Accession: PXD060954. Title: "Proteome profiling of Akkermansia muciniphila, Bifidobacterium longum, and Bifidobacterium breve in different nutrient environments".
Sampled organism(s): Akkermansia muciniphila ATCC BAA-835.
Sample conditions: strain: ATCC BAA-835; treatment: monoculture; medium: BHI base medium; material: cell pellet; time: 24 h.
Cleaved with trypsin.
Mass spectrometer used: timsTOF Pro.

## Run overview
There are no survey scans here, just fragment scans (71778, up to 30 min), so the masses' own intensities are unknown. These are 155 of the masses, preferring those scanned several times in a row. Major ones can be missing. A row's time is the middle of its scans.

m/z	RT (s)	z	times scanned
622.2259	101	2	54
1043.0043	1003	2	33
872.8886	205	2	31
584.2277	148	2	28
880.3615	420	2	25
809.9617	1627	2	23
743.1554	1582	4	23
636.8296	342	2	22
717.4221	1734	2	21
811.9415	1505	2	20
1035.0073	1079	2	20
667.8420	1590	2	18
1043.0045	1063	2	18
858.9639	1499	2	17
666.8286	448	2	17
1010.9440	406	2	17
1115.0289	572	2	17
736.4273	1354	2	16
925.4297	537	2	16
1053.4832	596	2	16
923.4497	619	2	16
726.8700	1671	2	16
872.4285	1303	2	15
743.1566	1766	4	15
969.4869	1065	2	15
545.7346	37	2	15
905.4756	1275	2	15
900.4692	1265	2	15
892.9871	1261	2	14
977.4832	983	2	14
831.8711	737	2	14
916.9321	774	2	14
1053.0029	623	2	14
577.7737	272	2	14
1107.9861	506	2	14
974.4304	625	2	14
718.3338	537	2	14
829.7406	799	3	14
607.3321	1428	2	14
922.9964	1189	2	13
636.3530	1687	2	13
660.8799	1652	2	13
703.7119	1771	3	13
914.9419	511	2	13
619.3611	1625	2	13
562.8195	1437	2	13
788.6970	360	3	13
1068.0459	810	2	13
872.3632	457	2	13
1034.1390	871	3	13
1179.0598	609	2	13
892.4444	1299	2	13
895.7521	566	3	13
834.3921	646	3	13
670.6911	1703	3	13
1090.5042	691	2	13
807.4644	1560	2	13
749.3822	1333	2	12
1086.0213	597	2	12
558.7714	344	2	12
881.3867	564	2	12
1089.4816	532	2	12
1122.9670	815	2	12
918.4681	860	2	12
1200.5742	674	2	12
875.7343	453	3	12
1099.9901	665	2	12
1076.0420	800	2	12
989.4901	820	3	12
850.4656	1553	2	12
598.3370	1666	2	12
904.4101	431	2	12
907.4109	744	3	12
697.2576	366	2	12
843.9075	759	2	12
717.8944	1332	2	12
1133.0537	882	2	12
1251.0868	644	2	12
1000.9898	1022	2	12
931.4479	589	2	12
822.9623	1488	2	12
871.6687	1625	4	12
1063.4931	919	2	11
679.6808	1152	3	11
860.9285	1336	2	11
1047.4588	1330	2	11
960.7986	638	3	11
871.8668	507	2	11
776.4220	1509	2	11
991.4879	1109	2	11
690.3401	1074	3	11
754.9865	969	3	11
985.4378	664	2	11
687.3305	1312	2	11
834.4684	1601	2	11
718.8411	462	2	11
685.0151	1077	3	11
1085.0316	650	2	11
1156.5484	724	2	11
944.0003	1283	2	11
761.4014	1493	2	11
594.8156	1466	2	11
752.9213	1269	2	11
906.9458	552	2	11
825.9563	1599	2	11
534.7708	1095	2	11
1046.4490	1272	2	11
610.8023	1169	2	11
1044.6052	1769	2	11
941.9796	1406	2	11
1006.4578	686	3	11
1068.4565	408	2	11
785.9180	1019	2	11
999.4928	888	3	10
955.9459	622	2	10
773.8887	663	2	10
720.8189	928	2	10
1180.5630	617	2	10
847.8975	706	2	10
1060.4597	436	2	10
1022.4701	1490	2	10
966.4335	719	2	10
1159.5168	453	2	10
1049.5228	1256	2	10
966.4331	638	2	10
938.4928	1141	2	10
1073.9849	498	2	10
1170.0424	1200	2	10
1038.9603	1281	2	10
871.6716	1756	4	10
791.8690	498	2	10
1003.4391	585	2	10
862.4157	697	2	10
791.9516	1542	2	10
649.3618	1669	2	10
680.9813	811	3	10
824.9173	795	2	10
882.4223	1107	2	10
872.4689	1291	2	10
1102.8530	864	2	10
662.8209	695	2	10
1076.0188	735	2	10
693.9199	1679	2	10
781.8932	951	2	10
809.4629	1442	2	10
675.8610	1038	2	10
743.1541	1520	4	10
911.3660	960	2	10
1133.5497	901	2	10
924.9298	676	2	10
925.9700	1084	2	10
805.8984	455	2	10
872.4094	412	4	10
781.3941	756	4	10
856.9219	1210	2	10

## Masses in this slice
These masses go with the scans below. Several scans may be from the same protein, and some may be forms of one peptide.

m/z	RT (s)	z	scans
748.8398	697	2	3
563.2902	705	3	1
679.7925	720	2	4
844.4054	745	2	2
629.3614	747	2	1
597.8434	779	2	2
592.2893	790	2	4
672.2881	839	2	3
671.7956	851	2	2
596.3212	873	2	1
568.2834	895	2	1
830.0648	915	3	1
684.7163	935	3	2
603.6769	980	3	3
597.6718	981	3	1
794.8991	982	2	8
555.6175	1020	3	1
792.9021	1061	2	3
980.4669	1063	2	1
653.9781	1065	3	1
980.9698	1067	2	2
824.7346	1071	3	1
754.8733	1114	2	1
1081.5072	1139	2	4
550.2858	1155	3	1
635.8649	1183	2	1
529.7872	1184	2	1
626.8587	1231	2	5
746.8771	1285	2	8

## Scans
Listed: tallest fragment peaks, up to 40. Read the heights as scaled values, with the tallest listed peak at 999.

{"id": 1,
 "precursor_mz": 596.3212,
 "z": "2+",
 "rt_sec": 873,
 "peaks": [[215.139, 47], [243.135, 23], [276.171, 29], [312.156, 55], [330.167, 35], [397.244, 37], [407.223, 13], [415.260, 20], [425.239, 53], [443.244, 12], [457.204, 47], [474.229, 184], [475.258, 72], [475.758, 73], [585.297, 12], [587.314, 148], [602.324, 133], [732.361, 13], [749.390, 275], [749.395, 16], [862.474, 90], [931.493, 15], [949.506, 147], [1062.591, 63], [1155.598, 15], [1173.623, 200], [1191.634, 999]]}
Peptide candidates: {"EISIFKPSDR": "near certain"}
From: Succinate CoA transferase (Amuc_0206, B2UMA1)
Assigned peaks:
215.139  a2
243.135  b2
276.171  internal FK
312.156  b3-H2O
330.167  b3
425.239  b4-H2O
443.244  b4
457.204  y4-NH3
474.229  y4
475.258  y8 2+
475.758  y8 2+ 13C
585.297  y5-NH3
587.314  precursor-H2O 2+
602.324  y5
732.361  y6-NH3
749.395  y6
862.474  y7
931.493  y8-H2O
949.506  y8
1062.591  y9
1191.634  precursor

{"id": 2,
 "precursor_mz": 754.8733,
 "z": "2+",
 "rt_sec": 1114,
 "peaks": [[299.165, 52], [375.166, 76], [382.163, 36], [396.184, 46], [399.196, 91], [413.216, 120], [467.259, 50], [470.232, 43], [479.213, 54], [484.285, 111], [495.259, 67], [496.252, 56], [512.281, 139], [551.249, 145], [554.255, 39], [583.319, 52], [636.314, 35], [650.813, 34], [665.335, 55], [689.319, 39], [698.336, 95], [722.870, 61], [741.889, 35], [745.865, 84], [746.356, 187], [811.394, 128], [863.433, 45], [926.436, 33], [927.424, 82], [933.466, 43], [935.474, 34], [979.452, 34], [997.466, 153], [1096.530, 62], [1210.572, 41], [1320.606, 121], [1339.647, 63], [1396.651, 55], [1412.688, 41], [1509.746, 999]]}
Peptide candidates: {"IGQNVADFLAADM[+15.9949]K": "very likely"}
From: Succinate CoA transferase (Amuc_0206, B2UMA1)
Assigned peaks:
396.184  b4-NH3
399.196  internal GQNV
413.216  b4
484.285  a5
495.259  b5-NH3
512.281  b5
551.249  y5
583.319  b6
689.319  y13-H2O 2+
698.336  b7
722.870  precursor-CH4SO 2+
745.865  precursor-H2O 2+
746.356  precursor-NH3 2+
811.394  y7
926.436  y8
933.466  y9-CH4SO
979.452  y9-H2O
997.466  y9
1096.530  y10
1210.572  y11

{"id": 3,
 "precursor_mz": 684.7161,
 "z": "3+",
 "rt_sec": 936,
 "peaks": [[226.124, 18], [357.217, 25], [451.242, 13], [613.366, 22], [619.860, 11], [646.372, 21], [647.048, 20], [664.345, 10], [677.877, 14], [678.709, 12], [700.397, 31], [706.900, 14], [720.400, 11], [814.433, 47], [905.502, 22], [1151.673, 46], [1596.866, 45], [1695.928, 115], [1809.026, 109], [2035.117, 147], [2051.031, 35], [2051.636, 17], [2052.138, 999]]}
Peptide candidates: {"DKLVLRPSEISNSPEVIR": "very likely"}
From: Succinate CoA transferase (Amuc_0206, B2UMA1)
Assigned peaks:
357.217  b3
451.242  y8 2+
613.366  y5
619.860  b11 2+
646.372  y17 3+
664.345  y12 2+
678.709  precursor-H2O 3+
700.397  y6
720.400  b13 2+
814.433  y7
1151.673  b10
1596.866  y14
1695.928  y15
1809.026  y16
2052.138  precursor

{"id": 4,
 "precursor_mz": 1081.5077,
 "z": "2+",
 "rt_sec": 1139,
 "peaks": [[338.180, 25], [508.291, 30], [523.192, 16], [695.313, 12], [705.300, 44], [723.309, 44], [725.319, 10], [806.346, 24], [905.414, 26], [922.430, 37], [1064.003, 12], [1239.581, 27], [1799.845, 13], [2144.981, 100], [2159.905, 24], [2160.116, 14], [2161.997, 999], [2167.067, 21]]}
Peptide candidates: {"FGSAC[+57.0215]SLTVTNNC[+57.0215]LEGIYR": "very likely"}
From: Succinate CoA transferase (Amuc_0206, B2UMA1)
Assigned peaks:
338.180  y2
508.291  y4
523.192  b5
695.313  a7
705.300  b7-H2O
723.309  b7
806.346  b8-H2O
905.414  b9-H2O
1239.581  y10
1799.845  y15
2161.997  precursor

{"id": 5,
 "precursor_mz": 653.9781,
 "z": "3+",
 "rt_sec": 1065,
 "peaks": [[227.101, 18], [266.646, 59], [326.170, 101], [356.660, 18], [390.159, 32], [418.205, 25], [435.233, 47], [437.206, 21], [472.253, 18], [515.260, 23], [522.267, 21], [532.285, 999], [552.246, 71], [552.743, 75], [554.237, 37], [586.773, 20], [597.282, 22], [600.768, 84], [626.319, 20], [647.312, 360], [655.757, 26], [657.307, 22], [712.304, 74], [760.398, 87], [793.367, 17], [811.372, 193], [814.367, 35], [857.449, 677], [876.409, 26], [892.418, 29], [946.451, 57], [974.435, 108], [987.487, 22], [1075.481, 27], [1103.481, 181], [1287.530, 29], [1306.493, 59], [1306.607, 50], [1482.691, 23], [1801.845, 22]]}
Peptide candidates: {"SAMGLHDVYEPLDPPYR": "near certain"}
From: Succinate CoA transferase (Amuc_0206, B2UMA1)
Assigned peaks:
227.101  internal EP
266.646  y4 2+
326.170  internal PLD
356.660  b7 2+
418.205  y3-NH3
435.233  y3
515.260  y4-NH3
532.285  y4
552.246  b10 2+
552.743  b10 2+ 13C
597.282  b6
600.768  b11 2+
647.312  y5
657.307  b12 2+
712.304  b7
760.398  y6
793.367  b8-H2O
811.372  b8
857.449  y7
892.418  y15-H2O 2+
974.435  b9
1075.481  a10
1103.481  b10
1482.691  y12-H2O
1801.845  y15

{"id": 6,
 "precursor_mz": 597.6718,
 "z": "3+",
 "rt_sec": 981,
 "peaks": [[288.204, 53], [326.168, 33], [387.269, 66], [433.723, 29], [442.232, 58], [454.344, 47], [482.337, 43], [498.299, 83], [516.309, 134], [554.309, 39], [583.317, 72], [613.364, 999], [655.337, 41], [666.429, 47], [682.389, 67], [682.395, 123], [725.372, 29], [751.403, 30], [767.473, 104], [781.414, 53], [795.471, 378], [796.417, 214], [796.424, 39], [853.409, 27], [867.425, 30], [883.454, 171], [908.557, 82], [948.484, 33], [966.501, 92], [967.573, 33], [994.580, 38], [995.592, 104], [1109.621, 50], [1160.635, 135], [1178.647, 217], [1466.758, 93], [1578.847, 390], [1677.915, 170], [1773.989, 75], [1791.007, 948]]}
Peptide candidates: {"LVLRPSEISNS[-18.0106]PEVIR": "very likely"}
From: Succinate CoA transferase (Amuc_0206, B2UMA1)
Assigned peaks:
288.204  y2
326.168  internal PEV
387.269  y3
433.723  y8-NH3 2+
442.232  y8 2+
454.344  a4
482.337  b4
498.299  b9 2+
516.309  y4
613.364  y5
655.337  y12 2+
666.429  b6
682.389  y6
767.473  a7
781.414  y14-NH3 2+
795.471  b7
796.424  y7
883.454  y8
908.557  b8
995.592  b9
1109.621  b10
1160.635  b11-H2O
1178.647  b11
1578.847  y14
1677.915  y15
1791.007  precursor

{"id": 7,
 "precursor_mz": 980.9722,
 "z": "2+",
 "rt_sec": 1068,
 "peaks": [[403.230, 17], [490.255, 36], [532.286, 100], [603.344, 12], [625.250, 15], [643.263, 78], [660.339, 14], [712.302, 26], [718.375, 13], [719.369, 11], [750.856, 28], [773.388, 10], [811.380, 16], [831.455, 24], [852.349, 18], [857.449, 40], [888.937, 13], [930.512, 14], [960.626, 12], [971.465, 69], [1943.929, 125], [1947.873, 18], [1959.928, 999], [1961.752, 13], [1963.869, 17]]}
Peptide candidates: {"SAMGLHDVYEPLDPPYR picked at isotope +1": "likely"}
From: Succinate CoA transferase (Amuc_0206, B2UMA1), if the peptide is right
Assigned peaks:
532.286  y4
712.302  b7
750.856  y12 2+
811.380  b8
857.449  y7
971.465  precursor-H2O 2+
1959.928  precursor

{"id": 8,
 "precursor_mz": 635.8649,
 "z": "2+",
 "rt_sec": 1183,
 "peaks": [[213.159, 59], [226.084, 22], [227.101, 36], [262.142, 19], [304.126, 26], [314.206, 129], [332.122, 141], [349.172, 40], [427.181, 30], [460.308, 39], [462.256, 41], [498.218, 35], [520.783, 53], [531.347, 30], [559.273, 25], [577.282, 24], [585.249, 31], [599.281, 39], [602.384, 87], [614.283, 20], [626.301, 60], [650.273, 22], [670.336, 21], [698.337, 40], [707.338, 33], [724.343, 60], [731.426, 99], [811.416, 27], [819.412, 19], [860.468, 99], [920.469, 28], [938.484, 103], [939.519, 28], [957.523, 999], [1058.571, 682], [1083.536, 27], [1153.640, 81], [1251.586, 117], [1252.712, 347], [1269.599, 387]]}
Peptide candidates: {"VLTPEEAASLIK": "near certain"}
From: Succinate CoA transferase (Amuc_0206, B2UMA1)
Assigned peaks:
213.159  b2
227.101  internal PE
314.206  b3
427.181  internal PEEA
460.308  y4
498.218  internal PEEAA
520.783  y10-H2O 2+
531.347  y5
585.249  internal PEEAAS
602.384  y6
731.426  y7
811.416  b8
860.468  y8
957.523  y9
1058.571  y10
1153.640  y11-H2O

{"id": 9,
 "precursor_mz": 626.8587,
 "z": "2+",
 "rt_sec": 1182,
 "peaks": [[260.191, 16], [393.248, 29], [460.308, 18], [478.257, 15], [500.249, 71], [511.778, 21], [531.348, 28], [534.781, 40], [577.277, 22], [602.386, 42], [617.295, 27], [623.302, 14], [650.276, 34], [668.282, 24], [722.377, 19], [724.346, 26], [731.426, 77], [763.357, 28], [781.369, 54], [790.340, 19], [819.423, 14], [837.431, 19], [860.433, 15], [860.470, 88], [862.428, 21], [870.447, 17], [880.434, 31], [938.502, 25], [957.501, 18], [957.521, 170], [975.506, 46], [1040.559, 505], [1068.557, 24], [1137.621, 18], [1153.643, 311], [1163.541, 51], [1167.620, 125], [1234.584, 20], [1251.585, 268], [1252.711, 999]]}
Compared with scan 8, the neutral mass is about 18.01 Da lighter. The peaks in common include scan 8's y4, y5, y6, y7, y8 and y9. Moved by the same mass: that scan's y10 to 1040.559.
Peptide candidates: {"VLT[-18.0106]PEEAASLIK": "very likely"}
From: Succinate CoA transferase (Amuc_0206, B2UMA1)
Assigned peaks:
393.248  b4
460.308  y4
511.778  y10-H2O 2+
531.348  y5
602.386  y6
731.426  y7
860.470  y8
862.428  b9-H2O
880.434  b9
957.521  y9
975.506  b10-H2O
1040.559  y10
1153.643  y11
1252.711  precursor

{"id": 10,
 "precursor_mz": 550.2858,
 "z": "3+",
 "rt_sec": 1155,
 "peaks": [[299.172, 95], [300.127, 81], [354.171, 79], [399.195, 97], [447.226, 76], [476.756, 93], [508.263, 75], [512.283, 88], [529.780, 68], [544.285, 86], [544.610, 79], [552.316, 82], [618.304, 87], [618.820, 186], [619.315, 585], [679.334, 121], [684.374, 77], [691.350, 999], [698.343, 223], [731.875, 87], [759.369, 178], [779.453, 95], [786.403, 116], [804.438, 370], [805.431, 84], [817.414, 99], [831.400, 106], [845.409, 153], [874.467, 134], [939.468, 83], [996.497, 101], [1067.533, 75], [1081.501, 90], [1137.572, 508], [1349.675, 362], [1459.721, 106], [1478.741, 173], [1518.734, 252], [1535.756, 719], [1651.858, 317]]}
Relative to scan 2, the neutral mass is about 140.10 Da heavier. The peaks in common include scan 2's b5 and b7. Shifted by that mass: that scan's y5 to 691.350 (y6 here), y9 to 1137.572 (y10 here).
Peptide candidates: {"IGQNVADFLAADMKR": "near certain"}
From: Succinate CoA transferase (Amuc_0206, B2UMA1)
Assigned peaks:
299.172  b3
300.127  internal GQN
399.195  internal GQNV
512.283  b5
544.285  precursor-H2O 3+
544.610  precursor-NH3 3+
618.820  y11 2+
691.350  y6
698.343  b7
759.369  y14-H2O 2+
804.438  y7
817.414  a8
845.409  b8
1137.572  y10
1478.741  y13
1518.734  y14-NH3
1535.756  y14

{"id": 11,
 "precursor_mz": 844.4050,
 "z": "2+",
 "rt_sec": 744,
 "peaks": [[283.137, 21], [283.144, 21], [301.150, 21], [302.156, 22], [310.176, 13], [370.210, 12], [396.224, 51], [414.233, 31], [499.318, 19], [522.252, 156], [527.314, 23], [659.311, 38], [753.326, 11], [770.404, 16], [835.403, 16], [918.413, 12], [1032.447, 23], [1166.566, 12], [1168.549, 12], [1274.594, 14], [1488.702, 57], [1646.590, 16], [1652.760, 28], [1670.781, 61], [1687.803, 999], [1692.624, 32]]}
Peptide candidates: {"AQTIIENC[+57.0215]VHPDYK": "near certain"}
From: Succinate CoA transferase (Amuc_0206, B2UMA1)
Assigned peaks:
283.137  b3-H2O
301.150  b3
310.176  y2
396.224  b4-H2O
414.233  b4
522.252  y4
527.314  b5
659.311  y5
770.404  b7
835.403  precursor-H2O 2+
918.413  y7
1032.447  y8
1166.566  b10
1274.594  y10
1488.702  y12
1687.803  precursor

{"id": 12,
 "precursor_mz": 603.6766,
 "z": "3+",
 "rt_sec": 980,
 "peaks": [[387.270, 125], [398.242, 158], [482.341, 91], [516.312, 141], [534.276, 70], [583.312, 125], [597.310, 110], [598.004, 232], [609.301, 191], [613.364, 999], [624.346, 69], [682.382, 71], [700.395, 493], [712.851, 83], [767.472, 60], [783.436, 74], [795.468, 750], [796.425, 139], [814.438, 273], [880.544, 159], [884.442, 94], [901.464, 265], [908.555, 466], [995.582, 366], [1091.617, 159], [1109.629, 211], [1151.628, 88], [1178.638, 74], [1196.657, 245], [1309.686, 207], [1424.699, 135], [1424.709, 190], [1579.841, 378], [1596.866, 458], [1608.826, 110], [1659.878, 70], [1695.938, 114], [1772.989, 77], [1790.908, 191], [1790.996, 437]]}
Against scan 6, this peptide measures about 18.01 Da heavier. The peaks in common include scan 6's b4, b7, b8, b9, b10, y3, y4 and y5. Moved by the same mass: that scan's b11 to 1196.657, y6 to 700.395, y7 to 814.438, y8 to 901.464, y14 to 1596.866.
Peptide candidates: {"LVLRPSEISNSPEVIR": "near certain"}
From: Succinate CoA transferase (Amuc_0206, B2UMA1)
Assigned peaks:
387.270  y3
398.242  b7 2+
482.341  b4
516.312  y4
598.004  precursor-NH3 3+
613.364  y5
682.382  y6-H2O
700.395  y6
767.472  a7
795.468  b7
796.425  y7-H2O
814.438  y7
884.442  y8-NH3
901.464  y8
908.555  b8
995.582  b9
1091.617  b10-H2O
1109.629  b10
1178.638  b11-H2O
1196.657  b11
1579.841  y14-NH3
1596.866  y14
1695.938  y15

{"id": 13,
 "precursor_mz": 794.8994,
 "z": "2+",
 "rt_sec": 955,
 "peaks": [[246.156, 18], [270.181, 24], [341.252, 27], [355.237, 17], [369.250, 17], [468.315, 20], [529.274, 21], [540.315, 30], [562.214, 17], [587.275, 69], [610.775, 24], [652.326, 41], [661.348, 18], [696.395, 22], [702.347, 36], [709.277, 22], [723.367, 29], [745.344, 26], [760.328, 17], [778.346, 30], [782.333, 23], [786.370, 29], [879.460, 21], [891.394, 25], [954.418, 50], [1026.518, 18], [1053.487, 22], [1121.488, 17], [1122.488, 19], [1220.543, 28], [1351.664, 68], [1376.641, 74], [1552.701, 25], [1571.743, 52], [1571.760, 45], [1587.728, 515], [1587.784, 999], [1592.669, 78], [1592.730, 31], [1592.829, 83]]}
Peptide candidates: {"IVGVVETNW[+3.9949]PDEAR": "toss-up"}
From: Succinate CoA transferase (Amuc_0206, B2UMA1), if the peptide is right
Assigned peaks:
246.156  y2
270.181  b3
341.252  a4
369.250  b4
468.315  b5
587.275  y5
610.775  y10 2+
760.328  y6-NH3
891.394  y7
1121.488  y9
1122.488  y9 13C
1220.543  y10
1376.641  y12

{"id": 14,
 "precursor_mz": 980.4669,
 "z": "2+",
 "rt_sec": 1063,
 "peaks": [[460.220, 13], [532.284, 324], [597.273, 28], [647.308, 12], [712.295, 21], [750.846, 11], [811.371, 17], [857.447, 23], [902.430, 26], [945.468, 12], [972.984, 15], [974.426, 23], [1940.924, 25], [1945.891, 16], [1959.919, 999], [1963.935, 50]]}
The same neutral mass as scan 5, at another charge and at about the same time. The peaks in common include that scan's b6, b7, b8, b9, y4, y5 and y7.
Peptide candidates: {"SAMGLHDVYEPLDPPYR": "near certain"}
From: Succinate CoA transferase (Amuc_0206, B2UMA1)
Assigned peaks:
460.220  b5
532.284  y4
597.273  b6
647.308  y5
712.295  b7
750.846  y12 2+
811.371  b8
857.447  y7
974.426  b9
1959.919  precursor

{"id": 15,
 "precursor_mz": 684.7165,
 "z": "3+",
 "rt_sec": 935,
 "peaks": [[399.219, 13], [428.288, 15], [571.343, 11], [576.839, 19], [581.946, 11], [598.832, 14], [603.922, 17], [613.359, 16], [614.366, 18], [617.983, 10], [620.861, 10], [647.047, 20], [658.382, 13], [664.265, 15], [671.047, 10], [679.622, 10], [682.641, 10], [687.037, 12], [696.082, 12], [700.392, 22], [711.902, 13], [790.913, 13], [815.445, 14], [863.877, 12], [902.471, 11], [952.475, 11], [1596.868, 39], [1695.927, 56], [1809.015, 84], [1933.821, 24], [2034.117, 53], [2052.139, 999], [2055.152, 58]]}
Same precursor as scan 3 and at about the same time. Shared peaks include that scan's y5, y6, y14, y15 and y16.
Peptide candidates: {"DKLVLRPSEISNSPEVIR": "very likely"}
From: Succinate CoA transferase (Amuc_0206, B2UMA1)
Assigned peaks:
613.359  y5
700.392  y6
1596.868  y14
1695.927  y15
1809.015  y16
2052.139  precursor

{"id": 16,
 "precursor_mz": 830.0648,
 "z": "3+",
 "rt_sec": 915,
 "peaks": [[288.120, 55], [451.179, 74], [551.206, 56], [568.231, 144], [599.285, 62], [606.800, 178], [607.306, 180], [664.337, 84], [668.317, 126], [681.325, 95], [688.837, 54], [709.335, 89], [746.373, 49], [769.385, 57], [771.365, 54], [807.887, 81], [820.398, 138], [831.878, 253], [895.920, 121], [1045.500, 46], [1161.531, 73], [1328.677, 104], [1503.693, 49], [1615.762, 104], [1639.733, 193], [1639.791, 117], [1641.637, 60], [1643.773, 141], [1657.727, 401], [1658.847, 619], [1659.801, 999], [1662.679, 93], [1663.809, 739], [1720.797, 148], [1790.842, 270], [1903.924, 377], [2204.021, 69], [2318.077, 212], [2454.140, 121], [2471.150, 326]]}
Peptide candidates: {"AVNNGEIAYNDIHLSQM[+15.9949]AQEVR": "very likely"}
From: Succinate CoA transferase (Amuc_0206, B2UMA1)
Assigned peaks:
568.231  b6-NH3
599.285  y10-NH3 2+
664.337  y11 2+
681.325  b7-NH3
769.385  b8
895.920  y15 2+
1045.500  y18 2+
1161.531  b11
1790.842  y15
1903.924  y16
2204.021  y19
2318.077  y20

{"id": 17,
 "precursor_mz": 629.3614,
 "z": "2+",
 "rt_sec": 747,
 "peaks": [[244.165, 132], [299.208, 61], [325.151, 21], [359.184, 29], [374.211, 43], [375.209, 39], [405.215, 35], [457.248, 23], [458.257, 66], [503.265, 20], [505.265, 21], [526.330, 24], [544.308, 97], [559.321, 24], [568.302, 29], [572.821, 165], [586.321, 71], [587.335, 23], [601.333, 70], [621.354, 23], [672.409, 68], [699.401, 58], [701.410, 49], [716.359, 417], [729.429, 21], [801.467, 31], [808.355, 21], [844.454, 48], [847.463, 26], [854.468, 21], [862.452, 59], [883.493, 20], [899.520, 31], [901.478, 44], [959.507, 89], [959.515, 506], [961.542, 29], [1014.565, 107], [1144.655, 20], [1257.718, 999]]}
Peptide candidates: {"IGKPYIQVDPK": "near certain"}
From: Succinate CoA transferase (Amuc_0206, B2UMA1)
Assigned peaks:
244.165  y2
299.208  b3
405.215  internal YIQ
458.257  y4
544.308  y9 2+
559.321  b5
568.302  y5-H2O
572.821  y10 2+
586.321  y5
601.333  internal PYIQV
672.409  b6
699.401  y6
716.359  internal PYIQVD
844.454  y7-H2O
862.452  y7
899.520  b8
959.515  y8
1014.565  b9
1144.655  y10
1257.718  precursor

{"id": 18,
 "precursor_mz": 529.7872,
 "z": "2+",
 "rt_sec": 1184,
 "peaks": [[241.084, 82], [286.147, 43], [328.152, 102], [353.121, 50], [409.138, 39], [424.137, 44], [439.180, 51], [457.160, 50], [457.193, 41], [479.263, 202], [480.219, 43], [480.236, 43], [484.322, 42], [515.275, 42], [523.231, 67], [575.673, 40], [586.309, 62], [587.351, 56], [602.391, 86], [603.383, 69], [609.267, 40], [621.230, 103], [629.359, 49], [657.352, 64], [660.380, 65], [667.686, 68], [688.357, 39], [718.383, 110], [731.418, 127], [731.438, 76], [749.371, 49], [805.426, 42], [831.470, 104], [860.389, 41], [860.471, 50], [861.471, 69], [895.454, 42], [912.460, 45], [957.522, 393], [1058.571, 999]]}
Against scan 8, this peptide measures about 212.16 Da lighter. Shared peaks include that scan's y6, y7, y8 and y9.
Peptide candidates: {"TPEEAASLIK": "near certain"}
From: Succinate CoA transferase (Amuc_0206, B2UMA1)
Assigned peaks:
328.152  b3
439.180  b4-H2O
457.193  b4
479.263  y9 2+
602.391  y6
731.438  y7
860.471  y8
912.460  b9
957.522  y9
1058.571  precursor

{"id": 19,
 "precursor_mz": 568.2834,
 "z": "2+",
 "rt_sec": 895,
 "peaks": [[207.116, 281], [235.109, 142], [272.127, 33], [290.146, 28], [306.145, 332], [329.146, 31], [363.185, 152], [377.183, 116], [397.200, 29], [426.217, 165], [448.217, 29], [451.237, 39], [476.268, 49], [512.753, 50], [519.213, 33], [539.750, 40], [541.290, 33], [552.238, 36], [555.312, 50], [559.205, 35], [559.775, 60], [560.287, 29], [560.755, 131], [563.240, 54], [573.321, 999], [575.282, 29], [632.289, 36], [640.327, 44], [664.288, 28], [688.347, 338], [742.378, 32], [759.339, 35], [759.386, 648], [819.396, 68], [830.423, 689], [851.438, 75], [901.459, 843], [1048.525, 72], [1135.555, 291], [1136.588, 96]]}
Peptide candidates: {"SFAAADPLTDK": "near certain"}
From: Succinate CoA transferase (Amuc_0206, B2UMA1)
Assigned peaks:
235.109  b2
306.145  b3
329.146  internal AAAD
363.185  y3
377.183  b4
448.217  b5
451.237  y9 2+
476.268  y4
555.312  y5-H2O
559.775  precursor-NH3 2+
563.240  b6
573.321  y5
688.347  y6
759.386  y7
830.423  y8
901.459  y9
1048.525  y10
1135.555  precursor

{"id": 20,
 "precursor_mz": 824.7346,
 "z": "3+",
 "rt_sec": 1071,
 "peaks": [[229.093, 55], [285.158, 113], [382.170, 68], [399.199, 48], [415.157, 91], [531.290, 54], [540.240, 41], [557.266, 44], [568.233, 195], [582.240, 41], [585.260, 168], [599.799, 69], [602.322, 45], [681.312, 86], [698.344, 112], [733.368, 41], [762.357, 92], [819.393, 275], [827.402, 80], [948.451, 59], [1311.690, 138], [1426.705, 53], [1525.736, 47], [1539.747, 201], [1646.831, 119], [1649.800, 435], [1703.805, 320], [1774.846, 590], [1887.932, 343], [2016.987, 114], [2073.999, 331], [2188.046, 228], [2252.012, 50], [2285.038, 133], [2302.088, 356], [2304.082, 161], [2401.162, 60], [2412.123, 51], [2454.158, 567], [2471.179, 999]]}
Relative to scan 16, this peptide measures about 15.99 Da lighter. Shifted by that mass: that scan's y15 to 1774.846, y16 to 1887.932, y19 to 2188.046, y20 to 2302.088.
Peptide candidates: {"AVNNGEIAYNDIHLSQMAQEVR": "near certain"}
From: Succinate CoA transferase (Amuc_0206, B2UMA1)
Assigned peaks:
229.093  internal NN
285.158  b3
382.170  b4-NH3
399.199  b4
415.157  internal NNGE
531.290  y4
557.266  a6
568.233  b6-NH3
585.260  b6
599.799  y10 2+
602.322  y5
681.312  b7-NH3
698.344  b7
733.368  y6
762.357  y13-NH3 2+
948.451  y8
1311.690  y11
1426.705  y12
1703.805  y14
1774.846  y15
1887.932  y16
2016.987  y17
2073.999  y18
2188.046  y19
2285.038  y20-NH3
2302.088  y20
2401.162  y21

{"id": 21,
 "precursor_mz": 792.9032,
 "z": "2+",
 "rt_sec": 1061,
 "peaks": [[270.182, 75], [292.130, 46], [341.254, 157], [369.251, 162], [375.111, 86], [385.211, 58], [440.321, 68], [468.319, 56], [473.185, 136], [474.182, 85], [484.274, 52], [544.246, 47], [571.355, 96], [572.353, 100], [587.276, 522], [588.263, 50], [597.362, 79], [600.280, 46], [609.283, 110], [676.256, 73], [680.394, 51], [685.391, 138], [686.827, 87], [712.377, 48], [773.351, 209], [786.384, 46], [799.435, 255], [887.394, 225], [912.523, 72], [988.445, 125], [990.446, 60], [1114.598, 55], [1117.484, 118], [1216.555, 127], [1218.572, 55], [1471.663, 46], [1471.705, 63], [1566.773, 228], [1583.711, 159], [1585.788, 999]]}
Peptide candidates: {"IVGVVETNWPDEAR": "near certain"}
From: Succinate CoA transferase (Amuc_0206, B2UMA1)
Assigned peaks:
270.182  b3
341.254  a4
369.251  b4
440.321  a5
468.319  b5
587.276  y5
597.362  b6
600.280  y10-NH3 2+
680.394  b7-H2O
686.827  y12 2+
773.351  y6
887.394  y7
988.445  y8
1117.484  y9
1216.555  y10
1471.705  y13

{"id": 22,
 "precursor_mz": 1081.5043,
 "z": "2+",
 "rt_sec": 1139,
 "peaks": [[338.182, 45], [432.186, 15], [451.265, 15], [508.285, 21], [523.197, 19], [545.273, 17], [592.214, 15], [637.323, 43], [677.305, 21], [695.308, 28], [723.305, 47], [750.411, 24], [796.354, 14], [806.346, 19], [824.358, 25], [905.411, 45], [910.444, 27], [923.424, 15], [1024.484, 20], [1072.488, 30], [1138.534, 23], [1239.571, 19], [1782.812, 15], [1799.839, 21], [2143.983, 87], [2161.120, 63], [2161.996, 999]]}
Same precursor as scan 4 and at about the same time. Recurring here: scan 4's b5, b7, y2, y4, y10 and y15.
Peptide candidates: {"FGSAC[+57.0215]SLTVTNNC[+57.0215]LEGIYR": "near certain"}
From: Succinate CoA transferase (Amuc_0206, B2UMA1)
Assigned peaks:
338.182  y2
451.265  y3
508.285  y4
523.197  b5
592.214  b6-H2O
637.323  y5
723.305  b7
750.411  y6
806.346  b8-H2O
824.358  b8
905.411  b9-H2O
910.444  y7
923.424  b9
1024.484  b10
1072.488  precursor-H2O 2+
1138.534  b11
1239.571  y10
1782.812  y15-NH3
1799.839  y15
2161.996  precursor

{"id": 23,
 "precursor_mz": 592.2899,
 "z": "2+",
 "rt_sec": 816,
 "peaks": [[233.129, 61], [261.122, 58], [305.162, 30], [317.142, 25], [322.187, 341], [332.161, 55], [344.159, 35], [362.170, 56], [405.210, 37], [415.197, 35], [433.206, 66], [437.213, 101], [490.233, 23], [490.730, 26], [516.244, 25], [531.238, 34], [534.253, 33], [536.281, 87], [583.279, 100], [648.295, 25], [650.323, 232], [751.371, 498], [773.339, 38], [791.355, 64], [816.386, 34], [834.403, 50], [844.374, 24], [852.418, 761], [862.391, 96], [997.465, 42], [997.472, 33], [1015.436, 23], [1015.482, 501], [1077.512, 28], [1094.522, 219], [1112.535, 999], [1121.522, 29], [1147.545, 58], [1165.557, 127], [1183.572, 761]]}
Peptide candidates: {"APYTTNVDFR": "near certain"}
From: Succinate CoA transferase (Amuc_0206, B2UMA1)
Assigned peaks:
233.129  internal PY-CO
261.122  internal PY
305.162  y2-NH3
317.142  internal TTN
322.187  y2
332.161  b3
344.159  internal PYT-H2O
362.170  internal PYT
405.210  a4
415.197  b4-H2O
433.206  b4
437.213  y3
516.244  b5-H2O
534.253  b5
536.281  y4
583.279  precursor-H2O 2+
648.295  b6
650.323  y5
751.371  y6
834.403  y7-H2O
844.374  b8-H2O
852.418  y7
862.391  b8
997.472  y8-H2O
1015.482  y8
1094.522  y9-H2O
1112.535  y9
1183.572  precursor

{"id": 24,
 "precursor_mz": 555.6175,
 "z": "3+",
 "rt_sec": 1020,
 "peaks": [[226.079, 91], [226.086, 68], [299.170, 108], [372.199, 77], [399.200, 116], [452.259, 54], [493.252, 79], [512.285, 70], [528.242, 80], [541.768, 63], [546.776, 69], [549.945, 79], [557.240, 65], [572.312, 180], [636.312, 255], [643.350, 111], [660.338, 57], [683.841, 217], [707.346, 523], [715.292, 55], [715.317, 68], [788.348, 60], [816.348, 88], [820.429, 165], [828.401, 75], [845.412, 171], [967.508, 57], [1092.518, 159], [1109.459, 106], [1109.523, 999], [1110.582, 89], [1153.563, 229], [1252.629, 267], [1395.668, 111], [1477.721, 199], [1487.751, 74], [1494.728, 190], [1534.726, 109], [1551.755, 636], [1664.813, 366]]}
Relative to scan 10, this peptide measures about 16.00 Da heavier. Recurring here: scan 10's b3, b5 and b8. Shifted by that mass: scan 10's y6 to 707.346, y7 to 820.429, y10 to 1153.563, y13 to 1494.728, y14 to 1551.755.
Peptide candidates: {"IGQNVADFLAADM[+15.9949]KR": "near certain"}
From: Succinate CoA transferase (Amuc_0206, B2UMA1)
Assigned peaks:
299.170  b3
399.200  internal GQNV
512.285  b5
541.768  y9 2+
549.945  precursor-NH3 3+
572.312  y5-CH4SO
636.312  y5
643.350  y6-CH4SO
683.841  y12 2+
707.346  y6
820.429  y7
845.412  b8
967.508  y8
1153.563  y10
1252.629  y11
1477.721  y13-NH3
1487.751  y14-CH4SO
1494.728  y13
1534.726  y14-NH3
1551.755  y14

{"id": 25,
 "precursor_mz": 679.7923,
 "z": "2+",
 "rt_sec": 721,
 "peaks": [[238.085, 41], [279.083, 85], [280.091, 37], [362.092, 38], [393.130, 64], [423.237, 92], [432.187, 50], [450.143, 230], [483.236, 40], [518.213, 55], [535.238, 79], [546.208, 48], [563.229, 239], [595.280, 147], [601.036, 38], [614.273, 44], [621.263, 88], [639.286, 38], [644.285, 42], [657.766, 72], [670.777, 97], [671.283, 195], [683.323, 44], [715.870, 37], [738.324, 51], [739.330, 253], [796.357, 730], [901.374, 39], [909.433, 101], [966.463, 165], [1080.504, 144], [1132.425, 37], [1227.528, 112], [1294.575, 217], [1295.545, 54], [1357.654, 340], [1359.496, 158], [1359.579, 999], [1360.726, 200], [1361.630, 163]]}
Peptide candidates: {"MM[+15.9949]NGIGGSGDFTR": "very likely"}
From: Succinate CoA transferase (Amuc_0206, B2UMA1)
Assigned peaks:
279.083  b2
393.130  b3
423.237  y3
432.187  internal M[+15.9949]NGI
450.143  b4
535.238  a5
546.208  b5-NH3
563.229  b5
595.280  y5
614.273  y12 2+
670.777  precursor-H2O 2+
671.283  precursor-NH3 2+
739.330  y7
796.357  y8
909.433  y9
966.463  y10
1080.504  y11
1227.528  y12

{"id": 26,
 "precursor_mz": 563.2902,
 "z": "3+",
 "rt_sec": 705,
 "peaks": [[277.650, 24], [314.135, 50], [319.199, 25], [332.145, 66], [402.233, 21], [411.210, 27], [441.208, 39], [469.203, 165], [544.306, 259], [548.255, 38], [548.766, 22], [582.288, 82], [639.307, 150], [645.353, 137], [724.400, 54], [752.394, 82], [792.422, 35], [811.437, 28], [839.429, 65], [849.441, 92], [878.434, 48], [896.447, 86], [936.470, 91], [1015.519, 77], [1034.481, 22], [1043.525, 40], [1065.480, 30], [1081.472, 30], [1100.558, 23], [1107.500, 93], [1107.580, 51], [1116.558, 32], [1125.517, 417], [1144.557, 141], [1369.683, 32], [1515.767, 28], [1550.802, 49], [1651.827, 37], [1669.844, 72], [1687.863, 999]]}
Peptide candidates: {"HGHHIGLSGFTPAGTAK": "near certain"}
From: Succinate CoA transferase (Amuc_0206, B2UMA1)
Assigned peaks:
314.135  b3-H2O
319.199  y3
332.145  b3
411.210  b8-H2O 2+
441.208  a4
469.203  b4
544.306  y6
582.288  b5
639.307  b6
645.353  y7
724.400  a7
752.394  b7
792.422  y8
839.429  b8
849.441  y9
878.434  b9-H2O
896.447  b9
936.470  y10
1015.519  a10
1043.525  b10
1144.557  b11
1369.683  b14
1550.802  y16
1687.863  precursor

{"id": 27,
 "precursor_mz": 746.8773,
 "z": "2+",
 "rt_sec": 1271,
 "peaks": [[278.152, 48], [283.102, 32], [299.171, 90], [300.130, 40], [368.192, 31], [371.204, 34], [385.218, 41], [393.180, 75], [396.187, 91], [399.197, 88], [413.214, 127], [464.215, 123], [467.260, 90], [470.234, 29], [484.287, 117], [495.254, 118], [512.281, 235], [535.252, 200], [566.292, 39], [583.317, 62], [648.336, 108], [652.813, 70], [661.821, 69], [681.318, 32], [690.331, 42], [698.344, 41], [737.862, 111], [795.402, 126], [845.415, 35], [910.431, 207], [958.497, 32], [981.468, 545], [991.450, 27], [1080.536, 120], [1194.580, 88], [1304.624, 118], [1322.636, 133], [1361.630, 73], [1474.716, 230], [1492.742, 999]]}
Relative to scan 2, the neutral mass is about 15.99 Da lighter. Recurring here: that scan's b4, b5, b6 and b7. Moved by the same mass: scan 2's y5 to 535.252, y7 to 795.402, y8 to 910.431, y9 to 981.468, y10 to 1080.536.
Peptide candidates: {"IGQNVADFLAADMK": "near certain"}
From: Succinate CoA transferase (Amuc_0206, B2UMA1)
Assigned peaks:
278.152  y2
299.171  b3
300.130  internal GQN
385.218  a4
393.180  y3
396.187  b4-NH3
399.197  internal GQNV
413.214  b4
464.215  y4
484.287  a5
495.254  b5-NH3
512.281  b5
535.252  y5
566.292  b6-NH3
583.317  b6
648.336  y6
652.813  y12-H2O 2+
661.821  y12 2+
681.318  b7-NH3
690.331  y13 2+
698.344  b7
737.862  precursor-H2O 2+
795.402  y7
845.415  b8
910.431  y8
958.497  b9
981.468  y9
1080.536  y10
1194.580  y11
1304.624  y12-H2O
1322.636  y12
1492.742  precursor

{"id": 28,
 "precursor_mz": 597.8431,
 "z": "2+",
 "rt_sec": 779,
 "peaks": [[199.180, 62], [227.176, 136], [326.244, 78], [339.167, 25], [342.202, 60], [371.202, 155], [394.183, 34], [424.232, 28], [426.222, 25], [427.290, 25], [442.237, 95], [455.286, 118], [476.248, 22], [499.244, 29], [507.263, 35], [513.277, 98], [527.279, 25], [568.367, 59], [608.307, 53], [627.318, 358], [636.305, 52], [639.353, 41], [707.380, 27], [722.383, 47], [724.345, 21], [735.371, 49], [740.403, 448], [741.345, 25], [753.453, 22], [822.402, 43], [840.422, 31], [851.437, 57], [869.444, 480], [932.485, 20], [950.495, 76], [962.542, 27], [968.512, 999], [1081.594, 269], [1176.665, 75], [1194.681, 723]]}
Peptide candidates: {"IIVELNAAHSK": "near certain"}
From: Succinate CoA transferase (Amuc_0206, B2UMA1)
Assigned peaks:
199.180  a2
227.176  b2
326.244  b3
342.202  internal IVE
371.202  y3
394.183  internal NAAH
424.232  y4-H2O
426.222  y8-H2O 2+
427.290  a4
442.237  y4
455.286  b4
476.248  y9-NH3 2+
513.277  y5
568.367  b5
627.318  y6
722.383  y7-H2O
740.403  y7
753.453  b7
851.437  y8-H2O
869.444  y8
950.495  y9-H2O
968.512  y9
1081.594  y10
1194.681  precursor

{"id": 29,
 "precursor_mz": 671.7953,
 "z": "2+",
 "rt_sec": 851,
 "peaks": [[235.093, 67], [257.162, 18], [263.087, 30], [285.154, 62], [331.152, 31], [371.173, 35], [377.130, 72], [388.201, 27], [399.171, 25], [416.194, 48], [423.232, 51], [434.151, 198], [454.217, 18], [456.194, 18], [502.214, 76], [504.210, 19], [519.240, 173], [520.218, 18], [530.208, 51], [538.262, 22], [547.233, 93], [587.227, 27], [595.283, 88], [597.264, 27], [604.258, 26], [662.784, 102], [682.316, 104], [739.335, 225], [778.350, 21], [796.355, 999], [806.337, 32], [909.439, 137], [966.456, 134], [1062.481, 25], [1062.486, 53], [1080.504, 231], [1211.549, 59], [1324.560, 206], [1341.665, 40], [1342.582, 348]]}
Against scan 25, this peptide measures about 15.99 Da lighter. The peaks in common include that scan's y3, y5, y7, y8, y9, y10 and y11. Shifted by that mass: that scan's b2 to 263.087, b3 to 377.130, b4 to 434.151, b5 to 547.233, y12 to 1211.549.
Peptide candidates: {"MMNGIGGSGDFTR": "near certain"}
From: Succinate CoA transferase (Amuc_0206, B2UMA1)
Assigned peaks:
235.093  a2
263.087  b2
285.154  internal NGI
377.130  b3
416.194  internal MNGI
423.232  y3
434.151  b4
519.240  a5
530.208  b5-NH3
538.262  y4
547.233  b5
587.227  b6-NH3
595.283  y5
597.264  y12-H2O 2+
604.258  b6
662.784  precursor-H2O 2+
682.316  y6
739.335  y7
778.350  y8-H2O
796.355  y8
909.439  y9
966.456  y10
1062.486  y11-H2O
1080.504  y11
1211.549  y12
1342.582  precursor

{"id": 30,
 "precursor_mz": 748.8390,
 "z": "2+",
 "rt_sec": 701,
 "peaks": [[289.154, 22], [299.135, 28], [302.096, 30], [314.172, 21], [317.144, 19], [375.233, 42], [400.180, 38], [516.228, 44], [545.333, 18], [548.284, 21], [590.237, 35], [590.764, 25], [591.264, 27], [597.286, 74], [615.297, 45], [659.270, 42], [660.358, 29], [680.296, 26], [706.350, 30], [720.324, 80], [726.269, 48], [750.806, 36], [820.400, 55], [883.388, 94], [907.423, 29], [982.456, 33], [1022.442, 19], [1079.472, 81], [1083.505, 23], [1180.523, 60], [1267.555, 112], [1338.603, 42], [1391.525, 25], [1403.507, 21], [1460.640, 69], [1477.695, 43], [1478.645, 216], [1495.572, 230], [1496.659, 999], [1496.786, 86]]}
Peptide candidates: {"TGASTGDSC[+57.0215]DGILSR": "very likely"}
From: Succinate CoA transferase (Amuc_0206, B2UMA1)
Assigned peaks:
299.135  b4-H2O
317.144  b4
375.233  y3
400.180  b5-H2O
545.333  y5
590.237  b7
590.764  y11 2+
591.264  y11 2+ 13C
659.270  b8-H2O
660.358  y6
820.400  y7
907.423  y8
1022.442  y9
1079.472  y10
1180.523  y11
1267.555  y12
1338.603  y13
1496.659  precursor

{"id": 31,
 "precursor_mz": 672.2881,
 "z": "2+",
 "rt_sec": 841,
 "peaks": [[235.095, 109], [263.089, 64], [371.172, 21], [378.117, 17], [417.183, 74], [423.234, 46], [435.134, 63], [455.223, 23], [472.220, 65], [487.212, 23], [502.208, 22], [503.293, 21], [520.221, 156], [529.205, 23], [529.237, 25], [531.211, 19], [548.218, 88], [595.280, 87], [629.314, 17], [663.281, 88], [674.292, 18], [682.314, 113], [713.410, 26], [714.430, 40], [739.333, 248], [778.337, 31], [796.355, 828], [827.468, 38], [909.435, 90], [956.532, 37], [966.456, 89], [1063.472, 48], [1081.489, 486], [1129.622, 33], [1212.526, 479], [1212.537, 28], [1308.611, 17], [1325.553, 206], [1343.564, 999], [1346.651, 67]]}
Relative to scan 29, this peptide measures about 0.99 Da heavier. The peaks in common include that scan's b2, y3, y5, y6, y7, y8, y9 and y10. Moved by the same mass: scan 29's b3 to 378.117, b4 to 435.134, b5 to 548.218, y11 to 1081.489, y12 to 1212.537.
Peptide candidates: {"MMN[+0.9840]GIGGSGDFTR": "near certain"}
From: Succinate CoA transferase (Amuc_0206, B2UMA1)
Assigned peaks:
235.095  a2
263.089  b2
378.117  b3
423.234  y3
435.134  b4
455.223  y9 2+
520.221  a5
548.218  b5
595.280  y5
663.281  precursor-H2O 2+
682.314  y6
739.333  y7
778.337  y8-H2O
796.355  y8
909.435  y9
966.456  y10
1063.472  y11-H2O
1081.489  y11
1212.537  y12
1343.564  precursor

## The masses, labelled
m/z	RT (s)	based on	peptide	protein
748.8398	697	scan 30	TGASTGDSC[+57.0215]DGILSR	Succinate CoA transferase (B2UMA1)
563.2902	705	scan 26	HGHHIGLSGFTPAGTAK	Succinate CoA transferase (B2UMA1)
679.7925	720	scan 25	MM[+15.9949]NGIGGSGDFTR	Succinate CoA transferase (B2UMA1)
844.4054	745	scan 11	AQTIIENC[+57.0215]VHPDYK	Succinate CoA transferase (B2UMA1)
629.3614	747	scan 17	IGKPYIQVDPK	Succinate CoA transferase (B2UMA1)
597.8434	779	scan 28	IIVELNAAHSK	Succinate CoA transferase (B2UMA1)
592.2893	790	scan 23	APYTTNVDFR	Succinate CoA transferase (B2UMA1)
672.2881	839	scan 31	MMN[+0.9840]GIGGSGDFTR	Succinate CoA transferase (B2UMA1)
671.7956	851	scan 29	MMNGIGGSGDFTR	Succinate CoA transferase (B2UMA1)
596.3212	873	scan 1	EISIFKPSDR	Succinate CoA transferase (B2UMA1)
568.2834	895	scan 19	SFAAADPLTDK	Succinate CoA transferase (B2UMA1)
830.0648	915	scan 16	AVNNGEIAYNDIHLSQM[+15.9949]AQEVR	Succinate CoA transferase (B2UMA1)
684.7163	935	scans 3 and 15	DKLVLRPSEISNSPEVIR	Succinate CoA transferase (B2UMA1)
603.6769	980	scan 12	LVLRPSEISNSPEVIR	Succinate CoA transferase (B2UMA1)
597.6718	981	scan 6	LVLRPSEISNS[-18.0106]PEVIR	Succinate CoA transferase (B2UMA1)
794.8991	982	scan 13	IVGVVETNW[+3.9949]PDEAR (only a guess)	Succinate CoA transferase (B2UMA1), if the peptide is right
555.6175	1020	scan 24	IGQNVADFLAADM[+15.9949]KR	Succinate CoA transferase (B2UMA1)
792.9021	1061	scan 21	IVGVVETNWPDEAR	Succinate CoA transferase (B2UMA1)
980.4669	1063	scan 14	SAMGLHDVYEPLDPPYR	Succinate CoA transferase (B2UMA1)
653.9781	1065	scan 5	SAMGLHDVYEPLDPPYR	Succinate CoA transferase (B2UMA1)
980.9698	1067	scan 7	SAMGLHDVYEPLDPPYR picked at isotope +1 (uncertain)	Succinate CoA transferase (B2UMA1), if the peptide is right
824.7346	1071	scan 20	AVNNGEIAYNDIHLSQMAQEVR	Succinate CoA transferase (B2UMA1)
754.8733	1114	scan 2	IGQNVADFLAADM[+15.9949]K	Succinate CoA transferase (B2UMA1)
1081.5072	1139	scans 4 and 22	FGSAC[+57.0215]SLTVTNNC[+57.0215]LEGIYR	Succinate CoA transferase (B2UMA1)
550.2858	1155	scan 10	IGQNVADFLAADMKR	Succinate CoA transferase (B2UMA1)
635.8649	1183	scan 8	VLTPEEAASLIK	Succinate CoA transferase (B2UMA1)
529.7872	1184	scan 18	TPEEAASLIK	Succinate CoA transferase (B2UMA1)
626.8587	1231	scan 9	VLT[-18.0106]PEEAASLIK	Succinate CoA transferase (B2UMA1)
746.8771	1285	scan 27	IGQNVADFLAADMK	Succinate CoA transferase (B2UMA1)

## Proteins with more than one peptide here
- Scans 1, 2, 3, 4, 5, 6, 8, 9, 10, 11, 12, 14, 15, 16, 17, 18, 19, 20, 21, 22, 23, 24, 25, 26, 27, 28, 29, 30 and 31: 19 peptides of Succinate CoA transferase (Amuc_0206, B2UMA1). These scans cover residues 5-33, 59-73, 81-90, 92-113, 155-182, 184-204, 206-245, 301-319, 326-343, 372-384 and 440-453 of its 498 residues. Scans 7 and 13 may belong here too.